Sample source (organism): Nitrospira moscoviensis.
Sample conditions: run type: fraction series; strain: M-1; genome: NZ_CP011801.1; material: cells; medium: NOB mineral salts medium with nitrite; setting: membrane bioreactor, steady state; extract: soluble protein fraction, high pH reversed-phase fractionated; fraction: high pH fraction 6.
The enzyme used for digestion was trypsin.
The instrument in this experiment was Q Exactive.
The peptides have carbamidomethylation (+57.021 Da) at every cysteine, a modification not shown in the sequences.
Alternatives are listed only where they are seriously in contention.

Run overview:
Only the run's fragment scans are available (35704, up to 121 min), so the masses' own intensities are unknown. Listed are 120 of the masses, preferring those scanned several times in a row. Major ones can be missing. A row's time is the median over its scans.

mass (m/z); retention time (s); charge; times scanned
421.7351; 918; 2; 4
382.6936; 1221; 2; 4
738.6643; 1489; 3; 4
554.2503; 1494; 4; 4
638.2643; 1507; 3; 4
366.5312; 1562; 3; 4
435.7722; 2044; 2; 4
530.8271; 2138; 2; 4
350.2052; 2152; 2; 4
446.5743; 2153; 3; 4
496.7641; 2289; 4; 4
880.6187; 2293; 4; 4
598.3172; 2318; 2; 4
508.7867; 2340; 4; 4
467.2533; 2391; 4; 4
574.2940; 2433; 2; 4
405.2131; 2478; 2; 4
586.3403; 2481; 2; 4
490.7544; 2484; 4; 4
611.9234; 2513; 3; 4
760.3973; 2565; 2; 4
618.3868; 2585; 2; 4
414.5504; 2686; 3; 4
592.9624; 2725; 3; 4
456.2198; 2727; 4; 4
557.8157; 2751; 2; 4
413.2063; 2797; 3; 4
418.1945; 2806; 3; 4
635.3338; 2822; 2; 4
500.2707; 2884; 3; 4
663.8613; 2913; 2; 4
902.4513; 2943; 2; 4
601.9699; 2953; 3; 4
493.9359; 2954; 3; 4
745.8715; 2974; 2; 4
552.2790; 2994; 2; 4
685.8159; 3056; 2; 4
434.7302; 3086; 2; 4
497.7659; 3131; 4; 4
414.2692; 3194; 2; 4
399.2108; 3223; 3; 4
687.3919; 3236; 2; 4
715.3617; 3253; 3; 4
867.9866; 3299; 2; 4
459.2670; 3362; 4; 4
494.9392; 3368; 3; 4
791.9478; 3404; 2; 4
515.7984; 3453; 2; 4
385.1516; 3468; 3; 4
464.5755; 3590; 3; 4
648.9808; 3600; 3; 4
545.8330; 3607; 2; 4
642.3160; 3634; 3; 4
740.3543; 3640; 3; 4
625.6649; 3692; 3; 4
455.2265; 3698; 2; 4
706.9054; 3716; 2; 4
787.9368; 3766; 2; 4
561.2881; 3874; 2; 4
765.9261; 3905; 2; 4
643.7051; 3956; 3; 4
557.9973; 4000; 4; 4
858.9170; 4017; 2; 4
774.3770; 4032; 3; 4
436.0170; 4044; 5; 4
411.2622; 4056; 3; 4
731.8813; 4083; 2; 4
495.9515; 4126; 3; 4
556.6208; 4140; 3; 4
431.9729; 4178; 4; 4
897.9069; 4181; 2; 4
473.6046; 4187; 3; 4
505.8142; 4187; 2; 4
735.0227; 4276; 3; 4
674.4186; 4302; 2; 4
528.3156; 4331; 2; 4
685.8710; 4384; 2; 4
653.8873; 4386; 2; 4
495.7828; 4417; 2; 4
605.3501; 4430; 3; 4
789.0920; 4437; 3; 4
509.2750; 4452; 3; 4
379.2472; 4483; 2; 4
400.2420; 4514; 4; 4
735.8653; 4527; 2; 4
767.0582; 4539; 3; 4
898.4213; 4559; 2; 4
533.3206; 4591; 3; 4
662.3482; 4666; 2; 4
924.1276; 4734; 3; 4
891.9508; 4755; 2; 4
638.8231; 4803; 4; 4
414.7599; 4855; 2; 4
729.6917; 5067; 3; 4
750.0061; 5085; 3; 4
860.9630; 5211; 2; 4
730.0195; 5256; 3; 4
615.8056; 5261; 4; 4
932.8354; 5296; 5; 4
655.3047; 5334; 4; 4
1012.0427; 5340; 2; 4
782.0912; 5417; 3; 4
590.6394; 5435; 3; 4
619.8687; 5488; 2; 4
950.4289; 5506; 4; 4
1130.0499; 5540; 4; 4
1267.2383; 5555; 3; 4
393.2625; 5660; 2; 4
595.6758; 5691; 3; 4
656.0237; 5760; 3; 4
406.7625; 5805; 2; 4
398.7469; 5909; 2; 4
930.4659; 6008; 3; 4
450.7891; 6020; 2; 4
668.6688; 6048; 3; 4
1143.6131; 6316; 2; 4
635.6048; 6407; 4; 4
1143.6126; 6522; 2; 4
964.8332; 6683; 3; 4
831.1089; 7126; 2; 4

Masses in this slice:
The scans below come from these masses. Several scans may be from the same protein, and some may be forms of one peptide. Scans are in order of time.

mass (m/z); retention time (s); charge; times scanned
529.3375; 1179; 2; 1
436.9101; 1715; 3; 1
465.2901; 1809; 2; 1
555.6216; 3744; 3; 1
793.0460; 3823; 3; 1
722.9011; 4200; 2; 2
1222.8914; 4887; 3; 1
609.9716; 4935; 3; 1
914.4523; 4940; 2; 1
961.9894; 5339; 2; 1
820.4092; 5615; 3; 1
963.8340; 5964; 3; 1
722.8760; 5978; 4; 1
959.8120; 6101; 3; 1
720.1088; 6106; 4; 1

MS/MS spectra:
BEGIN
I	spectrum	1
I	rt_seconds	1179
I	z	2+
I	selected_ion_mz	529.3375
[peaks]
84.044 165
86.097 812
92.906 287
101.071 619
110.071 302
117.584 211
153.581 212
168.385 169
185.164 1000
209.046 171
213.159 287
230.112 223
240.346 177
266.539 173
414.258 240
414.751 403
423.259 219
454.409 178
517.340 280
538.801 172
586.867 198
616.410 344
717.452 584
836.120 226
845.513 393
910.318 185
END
Explained peaks: 517.340 -> y4, 616.410 -> y5, 717.452 -> y6, 845.513 -> y7, 423.259 -> y7^2+, 213.159 -> b2, 414.258 -> y7-H2O^2+, 414.751 -> y7-NH3^2+, 185.164 -> a2, 230.112 -> internal QT, 84.044 -> Q-NH3 immonium, 86.097 -> L/I immonium, 101.071 -> Q immonium
Proposed sequence: VLQTVITRK 99%

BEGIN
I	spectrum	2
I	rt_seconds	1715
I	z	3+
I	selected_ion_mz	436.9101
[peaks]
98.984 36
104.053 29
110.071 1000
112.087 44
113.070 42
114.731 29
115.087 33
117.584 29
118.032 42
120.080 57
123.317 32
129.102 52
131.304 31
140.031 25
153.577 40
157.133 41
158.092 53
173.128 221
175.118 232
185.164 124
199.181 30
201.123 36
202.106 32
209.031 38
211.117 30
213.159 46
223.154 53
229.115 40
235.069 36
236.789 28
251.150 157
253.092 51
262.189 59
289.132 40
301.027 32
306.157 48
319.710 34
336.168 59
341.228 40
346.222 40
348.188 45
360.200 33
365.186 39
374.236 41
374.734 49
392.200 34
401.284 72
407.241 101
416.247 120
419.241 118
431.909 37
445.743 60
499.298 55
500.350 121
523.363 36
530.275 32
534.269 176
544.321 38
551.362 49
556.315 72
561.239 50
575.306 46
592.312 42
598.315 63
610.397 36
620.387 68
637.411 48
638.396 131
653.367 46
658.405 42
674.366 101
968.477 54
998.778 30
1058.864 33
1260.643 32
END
Explained peaks: 175.118 -> y1, 306.157 -> y2, 419.241 -> y3, 534.269 -> y4, 336.168 -> y5^2+, 598.315 -> y10^2+, 341.228 -> b3, 551.362 -> b5, 638.396 -> b6, 445.743 -> b8^2+, 158.092 -> y1-NH3, 289.132 -> y2-NH3, 620.387 -> b6-H2O, 157.133 -> a2, 610.397 -> a6, 173.128 -> internal LS-CO, 201.123 -> internal LS, 229.115 -> internal DL, 253.092 -> internal HD, 104.053 -> M immonium, 110.071 -> H immonium, 112.087 -> R-NH3 immonium
Proposed sequence: LARPLSHDLMR 99%
Probable co-eluting peptide: M(ox)RQELHVLLR, 3+, precursor 437.58. Ions: 401.284 -> y3, 500.350 -> y4, 561.239 -> b4, 637.411 -> y5

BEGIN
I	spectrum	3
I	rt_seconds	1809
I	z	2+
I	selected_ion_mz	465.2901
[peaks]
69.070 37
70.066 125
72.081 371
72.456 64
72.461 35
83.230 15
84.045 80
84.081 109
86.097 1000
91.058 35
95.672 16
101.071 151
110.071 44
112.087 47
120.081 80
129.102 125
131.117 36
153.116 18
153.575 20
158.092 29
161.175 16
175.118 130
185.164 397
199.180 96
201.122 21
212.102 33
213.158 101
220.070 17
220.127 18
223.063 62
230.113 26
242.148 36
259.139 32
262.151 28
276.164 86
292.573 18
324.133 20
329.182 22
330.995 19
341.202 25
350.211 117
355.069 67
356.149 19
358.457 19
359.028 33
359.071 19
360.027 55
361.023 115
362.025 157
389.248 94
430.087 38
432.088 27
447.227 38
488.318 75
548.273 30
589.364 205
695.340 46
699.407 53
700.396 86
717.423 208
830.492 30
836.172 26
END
Against scan 1, the neutral mass is about 128.09 Da lighter. The peaks in common include that scan's b2. Moved by the same mass: scan 1's y4 to 389.248 (y3 here), y5 to 488.318 (y4 here), y6 to 589.364 (y5 here), y7 to 717.423 (y6 here).
Explained peaks: 175.118 -> y1, 276.164 -> y2, 389.248 -> y3, 488.318 -> y4, 589.364 -> y5, 717.423 -> y6, 213.158 -> b2, 158.092 -> y1-NH3, 259.139 -> y2-NH3, 699.407 -> y6-H2O, 700.396 -> y6-NH3, 350.211 -> y6-H2O^2+, 185.164 -> a2, 201.122 -> internal TV, 212.102 -> internal QT-H2O, 230.113 -> internal QT, 242.148 -> internal LQ, 329.182 -> internal QTV, 72.081 -> V immonium, 84.045 -> Q-NH3 immonium, 86.097 -> L/I immonium, 101.071 -> Q immonium, 112.087 -> R-NH3 immonium
Proposed sequence: VLQTVITR 99%

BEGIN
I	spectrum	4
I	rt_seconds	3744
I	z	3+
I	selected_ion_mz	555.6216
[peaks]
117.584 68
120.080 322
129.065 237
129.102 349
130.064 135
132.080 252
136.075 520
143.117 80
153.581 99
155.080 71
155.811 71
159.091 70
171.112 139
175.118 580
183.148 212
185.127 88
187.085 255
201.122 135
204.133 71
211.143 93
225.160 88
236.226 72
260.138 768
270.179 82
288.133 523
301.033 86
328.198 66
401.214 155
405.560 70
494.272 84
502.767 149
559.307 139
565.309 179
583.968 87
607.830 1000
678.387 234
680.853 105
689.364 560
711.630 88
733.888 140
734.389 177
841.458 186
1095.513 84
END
Explained peaks: 175.118 -> y1, 401.214 -> y3, 502.767 -> y8^2+, 559.307 -> y9^2+, 607.830 -> y10^2+, 405.560 -> y10^3+, 689.364 -> y11^2+, 288.133 -> b2, 680.853 -> y11-NH3^2+, 260.138 -> a2, 143.117 -> internal LG-CO, 171.112 -> internal LG, 183.148 -> internal PL-CO, 211.143 -> internal PL, 136.075 -> Y immonium, 159.091 -> W immonium
Proposed sequence: TWYPLGYNIRPER 99%

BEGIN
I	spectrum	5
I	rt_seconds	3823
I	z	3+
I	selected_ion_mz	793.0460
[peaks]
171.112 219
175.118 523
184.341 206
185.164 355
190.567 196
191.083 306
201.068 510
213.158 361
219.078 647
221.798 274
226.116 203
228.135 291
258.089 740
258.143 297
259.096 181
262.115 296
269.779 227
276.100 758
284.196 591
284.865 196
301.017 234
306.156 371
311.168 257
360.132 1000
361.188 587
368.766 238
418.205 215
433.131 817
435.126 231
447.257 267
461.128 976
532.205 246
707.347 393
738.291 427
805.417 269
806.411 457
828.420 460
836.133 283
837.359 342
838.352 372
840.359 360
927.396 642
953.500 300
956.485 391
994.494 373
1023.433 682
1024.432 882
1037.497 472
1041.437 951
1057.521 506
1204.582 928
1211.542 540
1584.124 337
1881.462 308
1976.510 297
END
Explained peaks: 175.118 -> y1, 306.156 -> y2, 840.359 -> y6, 927.396 -> y7, 1041.437 -> y8, 1211.542 -> y10, 707.347 -> b6, 806.411 -> b7, 953.500 -> b8, 1023.433 -> y8-H2O, 1024.432 -> y8-NH3, 361.188 -> internal VFN, 418.205 -> internal FNVG
Proposed sequence: EVVHNQVFNVGINSENYQMR 90%

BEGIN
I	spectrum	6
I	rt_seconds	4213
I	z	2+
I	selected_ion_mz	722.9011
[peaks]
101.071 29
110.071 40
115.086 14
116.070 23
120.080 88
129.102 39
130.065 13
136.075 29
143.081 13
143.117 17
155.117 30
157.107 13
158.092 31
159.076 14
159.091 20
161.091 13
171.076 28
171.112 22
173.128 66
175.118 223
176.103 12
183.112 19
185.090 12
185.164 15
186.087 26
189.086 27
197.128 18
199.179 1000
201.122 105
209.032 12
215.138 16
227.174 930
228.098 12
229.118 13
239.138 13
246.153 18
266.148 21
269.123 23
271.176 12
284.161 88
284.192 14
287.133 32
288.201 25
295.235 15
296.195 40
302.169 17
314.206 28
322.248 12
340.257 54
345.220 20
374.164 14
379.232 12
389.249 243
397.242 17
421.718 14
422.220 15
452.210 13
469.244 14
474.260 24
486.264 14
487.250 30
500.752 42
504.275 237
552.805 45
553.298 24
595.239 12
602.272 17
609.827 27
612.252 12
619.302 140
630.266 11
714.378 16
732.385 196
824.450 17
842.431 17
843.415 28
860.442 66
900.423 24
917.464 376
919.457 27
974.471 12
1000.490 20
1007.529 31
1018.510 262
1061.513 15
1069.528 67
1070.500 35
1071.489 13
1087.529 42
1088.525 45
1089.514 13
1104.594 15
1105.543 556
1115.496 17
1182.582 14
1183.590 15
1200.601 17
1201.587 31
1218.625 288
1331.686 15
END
Explained peaks: 175.118 -> y1, 288.201 -> y2, 389.249 -> y3, 504.275 -> y4, 619.302 -> y5, 732.385 -> y6, 860.442 -> y7, 917.464 -> y8, 1018.510 -> y9, 1105.543 -> y10, 1218.625 -> y11, 227.174 -> b2, 340.257 -> b3, 157.107 -> y1-H2O, 158.092 -> y1-NH3, 271.176 -> y2-NH3, 486.264 -> y4-H2O, 487.250 -> y4-NH3, 602.272 -> y5-NH3, 842.431 -> y7-H2O, 843.415 -> y7-NH3, 421.718 -> y7-H2O^2+, 500.752 -> y9-H2O^2+, 1087.529 -> y10-H2O, 1088.525 -> y10-NH3, 322.248 -> b3-H2O, 199.179 -> a2, 159.076 -> internal TG, 161.091 -> internal ST-CO, 171.076 -> internal ST-H2O, 173.128 -> internal LS-CO, 183.112 -> internal LS-H2O, 186.087 -> internal GQ, 189.086 -> internal ST, 197.128 -> internal TL-H2O, 201.122 -> internal LS, 215.138 -> internal TL, 229.118 -> internal LD, 269.123 -> internal TGQ-H2O, 284.161 -> internal LST-H2O, 287.133 -> internal TGQ, 296.195 -> internal LLS-H2O, 302.169 -> internal LST, 314.206 -> internal LLS, 374.164 -> internal STGQ, 101.071 -> Q immonium
Proposed sequence: LLLSTGQLDDTLR 99%

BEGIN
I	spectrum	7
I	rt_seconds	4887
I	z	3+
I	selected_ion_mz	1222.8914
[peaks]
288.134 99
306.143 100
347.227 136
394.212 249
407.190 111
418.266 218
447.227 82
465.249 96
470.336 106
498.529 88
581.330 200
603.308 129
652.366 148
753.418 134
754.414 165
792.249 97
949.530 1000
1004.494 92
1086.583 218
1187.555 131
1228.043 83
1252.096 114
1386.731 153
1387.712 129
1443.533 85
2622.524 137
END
Explained peaks: 347.227 -> y3, 418.266 -> y4, 581.330 -> y5, 652.366 -> y6, 753.418 -> y7, 949.530 -> y9, 1086.583 -> y10, 1187.555 -> y22^2+, 394.212 -> b3, 465.249 -> b4, 288.134 -> internal FAS-H2O, 306.143 -> internal FAS, 407.190 -> internal TAYA
Proposed sequence: FVFASSCSNYGAAGNQMQTEEGELHPVTAYAISK as its M+2 isotope 80%; FVFASSCSNYGAAGN(deam)QMQTEEGELHPVTAYAISK as its M+1 isotope 5%
A deamidated peptide is hard to tell from a heavier isotope of the unmodified one.

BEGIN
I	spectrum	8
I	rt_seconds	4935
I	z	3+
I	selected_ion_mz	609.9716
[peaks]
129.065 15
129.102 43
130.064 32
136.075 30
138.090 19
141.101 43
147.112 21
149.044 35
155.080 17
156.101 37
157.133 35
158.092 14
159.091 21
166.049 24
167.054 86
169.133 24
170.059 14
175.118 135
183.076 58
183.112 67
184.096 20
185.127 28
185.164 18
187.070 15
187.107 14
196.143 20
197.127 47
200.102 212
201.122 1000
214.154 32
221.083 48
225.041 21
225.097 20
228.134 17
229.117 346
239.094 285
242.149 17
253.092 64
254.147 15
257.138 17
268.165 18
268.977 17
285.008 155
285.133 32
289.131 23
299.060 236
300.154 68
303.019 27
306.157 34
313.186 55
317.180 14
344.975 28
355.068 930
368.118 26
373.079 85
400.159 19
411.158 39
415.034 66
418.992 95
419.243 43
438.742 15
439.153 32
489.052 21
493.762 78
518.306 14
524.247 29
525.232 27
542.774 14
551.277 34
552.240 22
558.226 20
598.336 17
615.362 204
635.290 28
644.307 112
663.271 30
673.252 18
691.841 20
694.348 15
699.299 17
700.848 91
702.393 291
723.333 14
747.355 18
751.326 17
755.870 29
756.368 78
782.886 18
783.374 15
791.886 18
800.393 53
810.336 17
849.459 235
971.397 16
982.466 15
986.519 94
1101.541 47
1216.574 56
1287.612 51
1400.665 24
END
Explained peaks: 175.118 -> y1, 306.157 -> y2, 419.243 -> y3, 518.306 -> y4, 615.362 -> y5, 702.393 -> y6, 849.459 -> y7, 986.519 -> y8, 493.762 -> y8^2+, 1101.541 -> y9, 551.277 -> y9^2+, 1216.574 -> y10, 1287.612 -> y11, 644.307 -> y11^2+, 700.848 -> y12^2+, 800.393 -> y14^2+, 229.117 -> b2, 300.154 -> b3, 158.092 -> y1-NH3, 289.131 -> y2-NH3, 598.336 -> y5-NH3, 691.841 -> y12-H2O^2+, 755.870 -> y13-H2O^2+, 756.368 -> y13-NH3^2+, 791.886 -> y14-NH3^2+, 201.122 -> a2, 157.133 -> internal LA-CO, 169.133 -> internal PV-CO, 185.127 -> internal LA, 187.070 -> internal AD, 197.127 -> internal PV, 200.102 -> internal AQ, 214.154 -> internal QL-CO, 225.097 -> internal DH-CO, 242.149 -> internal QL, 253.092 -> internal DH, 257.138 -> internal HF-CO, 285.133 -> internal HF, 313.186 -> internal LAQ, 368.118 -> internal DDH, 400.159 -> internal DHF, 439.153 -> internal ADDH
Proposed sequence: DLAQLADDHFSPVIMR 99%

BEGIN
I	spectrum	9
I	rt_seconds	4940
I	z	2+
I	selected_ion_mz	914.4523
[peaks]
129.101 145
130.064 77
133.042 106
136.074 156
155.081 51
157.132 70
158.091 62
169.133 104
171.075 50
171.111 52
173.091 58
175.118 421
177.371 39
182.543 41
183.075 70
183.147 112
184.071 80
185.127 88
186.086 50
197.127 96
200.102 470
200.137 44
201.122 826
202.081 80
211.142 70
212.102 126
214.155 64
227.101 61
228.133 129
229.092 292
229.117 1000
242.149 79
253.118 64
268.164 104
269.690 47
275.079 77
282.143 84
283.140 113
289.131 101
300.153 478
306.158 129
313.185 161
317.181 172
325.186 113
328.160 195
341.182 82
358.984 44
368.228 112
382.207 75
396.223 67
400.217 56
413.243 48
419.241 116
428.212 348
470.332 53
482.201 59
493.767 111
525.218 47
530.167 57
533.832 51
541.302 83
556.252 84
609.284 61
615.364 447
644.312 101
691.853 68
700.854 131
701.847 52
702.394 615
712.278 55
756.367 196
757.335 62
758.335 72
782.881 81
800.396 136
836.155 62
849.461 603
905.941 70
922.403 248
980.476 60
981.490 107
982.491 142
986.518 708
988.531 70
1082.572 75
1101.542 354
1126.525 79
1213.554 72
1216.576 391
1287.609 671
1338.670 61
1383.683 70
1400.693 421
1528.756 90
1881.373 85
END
Same neutral mass as scan 8, at another charge and at about the same time. The peaks in common include that scan's y8, y8^2+, y9, y10, y11, y11^2+, y12^2+ and y14^2+.
Explained peaks: 175.118 -> y1, 306.158 -> y2, 419.241 -> y3, 615.364 -> y5, 702.394 -> y6, 849.461 -> y7, 986.518 -> y8, 493.767 -> y8^2+, 1101.542 -> y9, 1216.576 -> y10, 1287.609 -> y11, 644.312 -> y11^2+, 1400.693 -> y12, 700.854 -> y12^2+, 1528.756 -> y13, 800.396 -> y14^2+, 229.117 -> b2, 300.153 -> b3, 428.212 -> b4, 541.302 -> b5, 1126.525 -> b10, 1213.554 -> b11, 158.091 -> y1-NH3, 289.131 -> y2-NH3, 1383.683 -> y12-NH3, 691.853 -> y12-H2O^2+, 756.367 -> y13-NH3^2+, 282.143 -> b3-H2O, 201.122 -> a2, 400.217 -> a4, 905.941 -> parent-NH3^2+, 157.132 -> internal LA-CO, 169.133 -> internal PV-CO, 185.127 -> internal LA, 197.127 -> internal PV, 200.102 -> internal AQ, 214.155 -> internal QL-CO, 242.149 -> internal QL, 313.185 -> internal LAQ
Proposed sequence: DLAQLADDHFSPVIMR 99%

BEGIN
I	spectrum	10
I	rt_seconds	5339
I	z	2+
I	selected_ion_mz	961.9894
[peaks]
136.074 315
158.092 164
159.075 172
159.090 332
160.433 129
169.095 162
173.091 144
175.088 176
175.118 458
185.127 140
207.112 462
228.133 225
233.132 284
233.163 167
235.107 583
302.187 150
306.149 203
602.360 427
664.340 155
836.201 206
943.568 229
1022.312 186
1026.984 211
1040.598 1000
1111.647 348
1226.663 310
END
Explained peaks: 175.118 -> y1, 602.360 -> y5, 943.568 -> y8, 1040.598 -> y9, 1111.647 -> y10, 1226.663 -> y11, 235.107 -> b2, 306.149 -> b3, 158.092 -> y1-NH3, 207.112 -> a2, 169.095 -> internal AP
Proposed sequence: SFAFNEDAPILDTNVIR as its M+1 isotope 90%

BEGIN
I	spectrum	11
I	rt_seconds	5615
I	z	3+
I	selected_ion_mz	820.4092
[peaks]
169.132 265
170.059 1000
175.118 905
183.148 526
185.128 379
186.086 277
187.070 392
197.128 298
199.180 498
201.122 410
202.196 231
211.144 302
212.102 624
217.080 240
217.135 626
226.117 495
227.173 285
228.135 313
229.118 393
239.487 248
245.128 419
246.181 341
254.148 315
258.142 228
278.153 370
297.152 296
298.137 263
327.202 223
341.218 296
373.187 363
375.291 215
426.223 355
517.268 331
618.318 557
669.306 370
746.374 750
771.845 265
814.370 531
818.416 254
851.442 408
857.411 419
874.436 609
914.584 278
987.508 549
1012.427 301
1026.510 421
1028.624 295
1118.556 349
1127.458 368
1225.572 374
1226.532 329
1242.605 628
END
Explained peaks: 175.118 -> y1, 517.268 -> y4, 618.318 -> y5, 746.374 -> y6, 874.436 -> y7, 987.508 -> y8, 1118.556 -> y9, 814.370 -> b7, 1026.510 -> b9, 1242.605 -> b11, 857.411 -> y7-NH3, 373.187 -> internal MLQ
Proposed sequence: TSDPYHILVSEVMLQQTQVDR 99%

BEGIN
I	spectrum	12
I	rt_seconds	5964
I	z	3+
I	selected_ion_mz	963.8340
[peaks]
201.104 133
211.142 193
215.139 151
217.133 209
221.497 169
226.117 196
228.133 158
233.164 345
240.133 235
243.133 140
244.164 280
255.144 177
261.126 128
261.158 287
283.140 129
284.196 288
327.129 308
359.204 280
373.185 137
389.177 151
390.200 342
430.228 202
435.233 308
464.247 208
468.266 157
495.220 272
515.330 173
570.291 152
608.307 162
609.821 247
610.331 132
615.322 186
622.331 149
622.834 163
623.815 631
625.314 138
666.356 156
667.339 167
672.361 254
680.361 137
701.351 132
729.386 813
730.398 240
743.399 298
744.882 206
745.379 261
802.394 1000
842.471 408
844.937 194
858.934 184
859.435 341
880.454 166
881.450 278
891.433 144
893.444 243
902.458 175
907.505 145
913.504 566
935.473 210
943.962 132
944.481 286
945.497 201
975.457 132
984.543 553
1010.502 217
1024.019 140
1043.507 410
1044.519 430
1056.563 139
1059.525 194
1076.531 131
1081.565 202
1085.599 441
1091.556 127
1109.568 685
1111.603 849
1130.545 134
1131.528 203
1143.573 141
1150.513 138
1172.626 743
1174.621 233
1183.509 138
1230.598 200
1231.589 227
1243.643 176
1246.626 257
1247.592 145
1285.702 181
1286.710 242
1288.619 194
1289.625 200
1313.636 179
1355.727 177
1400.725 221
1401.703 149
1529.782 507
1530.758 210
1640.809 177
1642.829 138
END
Explained peaks: 359.204 -> y3, 672.361 -> y6, 729.386 -> y7, 842.471 -> y8, 913.504 -> y9, 984.543 -> y10, 1085.599 -> y11, 1172.626 -> y12, 1285.702 -> y13, 1400.725 -> y14, 1529.782 -> y15, 1010.502 -> b9, 1109.568 -> b10, 1246.626 -> b11, 623.815 -> b11^2+, 680.361 -> b12^2+, 744.882 -> b13^2+, 802.394 -> b14^2+, 858.934 -> b15^2+, 902.458 -> b16^2+, 1024.019 -> b19^2+, 255.144 -> y2-NH3, 881.450 -> y17-H2O^2+, 1091.556 -> b10-H2O, 893.444 -> b16-H2O^2+, 943.962 -> b17-H2O^2+, 495.220 -> internal HIED, 745.379 -> b13^2+ iso1, 859.435 -> b15^2+ iso1, 1286.710 -> y13 iso1
Proposed sequence: SDGTPWRPIVHIEDISTAAIGALESPR as its M+1 isotope 99%

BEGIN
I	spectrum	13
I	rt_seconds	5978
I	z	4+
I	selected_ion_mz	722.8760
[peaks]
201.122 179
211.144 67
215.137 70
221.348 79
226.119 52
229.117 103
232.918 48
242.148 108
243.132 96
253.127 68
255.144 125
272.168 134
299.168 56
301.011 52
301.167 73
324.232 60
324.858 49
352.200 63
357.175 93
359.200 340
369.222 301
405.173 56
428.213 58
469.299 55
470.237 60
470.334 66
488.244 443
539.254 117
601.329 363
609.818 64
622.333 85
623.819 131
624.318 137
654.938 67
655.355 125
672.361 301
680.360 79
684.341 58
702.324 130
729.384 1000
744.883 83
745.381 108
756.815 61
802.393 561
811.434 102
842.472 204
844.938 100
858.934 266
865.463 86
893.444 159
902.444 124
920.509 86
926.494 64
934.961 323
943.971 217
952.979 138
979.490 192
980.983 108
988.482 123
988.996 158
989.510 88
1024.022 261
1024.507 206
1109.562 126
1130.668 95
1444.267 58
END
Explained peaks: 272.168 -> y2, 359.200 -> y3, 488.244 -> y4, 601.329 -> y5, 301.167 -> y5^2+, 672.361 -> y6, 729.384 -> y7, 842.472 -> y8, 1109.562 -> b10, 623.819 -> b11^2+, 680.360 -> b12^2+, 744.883 -> b13^2+, 802.393 -> b14^2+, 858.934 -> b15^2+, 902.444 -> b16^2+, 952.979 -> b17^2+, 988.482 -> b18^2+, 1024.022 -> b19^2+, 255.144 -> y2-NH3, 470.237 -> y4-H2O, 893.444 -> b16-H2O^2+, 943.971 -> b17-H2O^2+, 979.490 -> b18-H2O^2+, 201.122 -> internal IS, 211.144 -> internal PI, 215.137 -> internal IE-CO, 229.117 -> internal DI, 242.148 -> internal AIG, 243.132 -> internal IE, 624.318 -> b11^2+ iso1, 745.381 -> b13^2+ iso1
Proposed sequence: SDGTPWRPIVHIEDISTAAIGALESPR 99%

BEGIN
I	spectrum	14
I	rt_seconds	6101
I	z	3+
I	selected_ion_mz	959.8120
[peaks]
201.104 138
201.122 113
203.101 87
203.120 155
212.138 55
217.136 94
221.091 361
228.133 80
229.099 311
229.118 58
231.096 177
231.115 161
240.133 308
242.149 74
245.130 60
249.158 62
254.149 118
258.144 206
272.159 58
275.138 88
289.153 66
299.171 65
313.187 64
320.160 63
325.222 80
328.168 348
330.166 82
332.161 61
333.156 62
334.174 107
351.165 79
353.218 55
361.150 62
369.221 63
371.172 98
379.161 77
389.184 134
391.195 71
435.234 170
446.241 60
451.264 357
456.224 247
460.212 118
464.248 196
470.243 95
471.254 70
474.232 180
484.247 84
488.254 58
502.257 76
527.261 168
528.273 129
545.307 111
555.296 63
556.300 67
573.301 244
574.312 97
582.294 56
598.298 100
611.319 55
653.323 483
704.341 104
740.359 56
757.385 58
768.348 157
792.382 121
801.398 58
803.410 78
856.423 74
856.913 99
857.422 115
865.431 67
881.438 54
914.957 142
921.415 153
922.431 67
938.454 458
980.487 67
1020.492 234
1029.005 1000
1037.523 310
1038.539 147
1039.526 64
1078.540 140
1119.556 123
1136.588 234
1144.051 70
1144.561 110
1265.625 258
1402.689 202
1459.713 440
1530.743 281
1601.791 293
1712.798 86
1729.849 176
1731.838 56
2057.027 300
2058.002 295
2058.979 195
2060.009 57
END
Explained peaks: 451.264 -> y3, 653.323 -> y5, 768.348 -> y6, 881.438 -> y7, 938.454 -> y8, 1037.523 -> y9, 1136.588 -> y10, 1265.625 -> y11, 1402.689 -> y12, 1459.713 -> y13, 1530.743 -> y14, 1601.791 -> y15, 801.398 -> y15^2+, 1729.849 -> y16, 865.431 -> y16^2+, 914.957 -> y17^2+, 980.487 -> y18^2+, 2057.027 -> y19, 1029.005 -> y19^2+, 1078.540 -> y20^2+, 1144.051 -> y21^2+, 221.091 -> b2, 334.174 -> b3, 391.195 -> b4, 275.138 -> y4-NH3^2+, 1020.492 -> y9-NH3, 1119.556 -> y10-NH3, 792.382 -> y15-H2O^2+, 1712.798 -> y16-NH3, 856.423 -> y16-H2O^2+, 856.913 -> y16-NH3^2+, 474.232 -> b5-H2O, 573.301 -> b6-H2O, 704.341 -> b7-H2O, 803.410 -> b8-H2O, 201.104 -> internal PM-CO, 201.122 -> internal TV, 203.120 -> internal VM-CO, 228.133 -> internal VQ, 229.099 -> internal PM, 229.118 -> internal EV, 231.115 -> internal VM, 240.133 -> internal GTV-H2O, 254.149 -> internal IGT-H2O, 258.144 -> internal GTV, 272.159 -> internal IGT, 299.171 -> internal VQA, 328.168 -> internal MVP, 332.161 -> internal TVM, 389.184 -> internal GTVM, 456.224 -> internal PMVQ, 527.261 -> internal PMVQA, 598.298 -> internal PMVQAA, 1144.561 -> y21^2+ iso1
Proposed sequence: GYIGTVMVPMVQAAGHEVVGLDSDLYR 99%

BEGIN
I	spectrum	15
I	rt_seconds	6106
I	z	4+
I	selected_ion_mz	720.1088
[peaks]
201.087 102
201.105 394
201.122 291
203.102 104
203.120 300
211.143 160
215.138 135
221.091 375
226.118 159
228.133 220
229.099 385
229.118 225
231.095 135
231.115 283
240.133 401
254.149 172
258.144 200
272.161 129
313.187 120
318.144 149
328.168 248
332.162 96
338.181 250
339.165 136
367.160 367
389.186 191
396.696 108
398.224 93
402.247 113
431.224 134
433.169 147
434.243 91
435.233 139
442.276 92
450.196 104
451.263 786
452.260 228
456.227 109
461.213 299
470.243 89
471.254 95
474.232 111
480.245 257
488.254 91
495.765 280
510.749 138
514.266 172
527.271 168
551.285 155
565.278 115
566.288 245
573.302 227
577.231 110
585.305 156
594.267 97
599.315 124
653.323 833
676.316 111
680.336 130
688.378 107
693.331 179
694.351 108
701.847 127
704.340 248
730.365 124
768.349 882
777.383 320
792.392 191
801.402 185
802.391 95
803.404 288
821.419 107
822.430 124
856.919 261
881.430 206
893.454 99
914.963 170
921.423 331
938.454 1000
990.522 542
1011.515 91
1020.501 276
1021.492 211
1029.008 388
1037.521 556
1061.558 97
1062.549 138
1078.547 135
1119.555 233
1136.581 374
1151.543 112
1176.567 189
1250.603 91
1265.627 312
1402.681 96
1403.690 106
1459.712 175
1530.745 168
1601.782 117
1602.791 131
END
Same neutral mass as scan 14, in a different charge state and at about the same time. Recurring here: that scan's y12, y13, y14, y15, y15^2+, y17^2+, y19^2+ and y20^2+.
Explained peaks: 338.181 -> y2, 451.263 -> y3, 566.288 -> y4, 653.323 -> y5, 768.349 -> y6, 881.430 -> y7, 938.454 -> y8, 1037.521 -> y9, 1136.581 -> y10, 1265.627 -> y11, 1402.681 -> y12, 701.847 -> y12^2+, 1459.712 -> y13, 730.365 -> y13^2+, 1530.745 -> y14, 1601.782 -> y15, 801.402 -> y15^2+, 914.963 -> y17^2+, 1029.008 -> y19^2+, 1078.547 -> y20^2+, 221.091 -> b2, 821.419 -> b8, 434.243 -> y3-NH3, 921.423 -> y8-NH3, 461.213 -> y8-NH3^2+, 1020.501 -> y9-NH3, 510.749 -> y9-NH3^2+, 1119.555 -> y10-NH3, 693.331 -> y12-NH3^2+, 792.392 -> y15-H2O^2+, 856.919 -> y16-NH3^2+, 474.232 -> b5-H2O, 573.302 -> b6-H2O, 704.340 -> b7-H2O, 803.404 -> b8-H2O, 201.105 -> internal PM-CO, 201.122 -> internal TV, 203.120 -> internal VM-CO, 228.133 -> internal VQ, 229.099 -> internal PM, 229.118 -> internal EV, 231.115 -> internal VM, 240.133 -> internal GTV-H2O, 254.149 -> internal IGT-H2O, 258.144 -> internal GTV, 272.161 -> internal IGT, 328.168 -> internal MVP, 332.162 -> internal TVM, 389.186 -> internal GTVM, 456.227 -> internal PMVQ, 1403.690 -> y12 iso1, 1602.791 -> y15 iso1
Proposed sequence: GYIGTVMVPMVQAAGHEVVGLDSDLYR 99%

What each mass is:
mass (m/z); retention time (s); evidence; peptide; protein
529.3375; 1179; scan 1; VLQTVITRK; BFN domain-containing protein (A0A0K2GGL2)
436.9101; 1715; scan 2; LARPLSHDLMR; BFN domain-containing protein (A0A0K2GGL2)
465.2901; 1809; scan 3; VLQTVITR; BFN domain-containing protein (A0A0K2GGL2)
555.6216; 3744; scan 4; TWYPLGYNIRPER; mutY
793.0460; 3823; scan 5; EVVHNQVFNVGINSENYQMR; NAD-dependent epimerase/dehydratase (A0A0K2GFS2)
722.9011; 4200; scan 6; LLLSTGQLDDTLR; NAD-dependent epimerase/dehydratase (A0A0K2GFS2)
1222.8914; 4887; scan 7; FVFASSCSNYGAAGNQMQTEEGELHPVTAYAISK as its M+2 isotope (uncertain); NAD-dependent epimerase/dehydratase (A0A0K2GFS2)
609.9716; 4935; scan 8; DLAQLADDHFSPVIMR; NAD-dependent epimerase/dehydratase (A0A0K2GFS2)
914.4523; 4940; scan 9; DLAQLADDHFSPVIMR; NAD-dependent epimerase/dehydratase (A0A0K2GFS2)
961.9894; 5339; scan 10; SFAFNEDAPILDTNVIR as its M+1 isotope; mutY
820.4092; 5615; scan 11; TSDPYHILVSEVMLQQTQVDR; mutY
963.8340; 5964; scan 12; SDGTPWRPIVHIEDISTAAIGALESPR as its M+1 isotope; NAD-dependent epimerase/dehydratase (A0A0K2GFS2)
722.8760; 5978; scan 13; SDGTPWRPIVHIEDISTAAIGALESPR; NAD-dependent epimerase/dehydratase (A0A0K2GFS2)
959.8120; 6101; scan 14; GYIGTVMVPMVQAAGHEVVGLDSDLYR; NAD-dependent epimerase/dehydratase (A0A0K2GFS2)
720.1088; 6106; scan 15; GYIGTVMVPMVQAAGHEVVGLDSDLYR; NAD-dependent epimerase/dehydratase (A0A0K2GFS2)

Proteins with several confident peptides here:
- Scans 1, 2 and 3: 3 peptides of BFN domain-containing protein (NITMOv2_3708, A0A0K2GGL2). These scans cover residues 82-92 and 102-110 of its 169 residues.
- Scans 4, 10 and 11: 3 peptides of Adenine DNA glycosylase (mutY, A0A0K2GCP6). These scans cover residues 94-114, 143-155 and 194-210 of its 285 residues.
- Scans 5, 6, 7, 8, 9, 12, 13, 14 and 15: 6 peptides of NAD-dependent epimerase/dehydratase (NITMOv2_3409, A0A0K2GFS2). These scans cover residues 10-36, 110-143, 149-164, 198-244 and 326-338 of its 342 residues.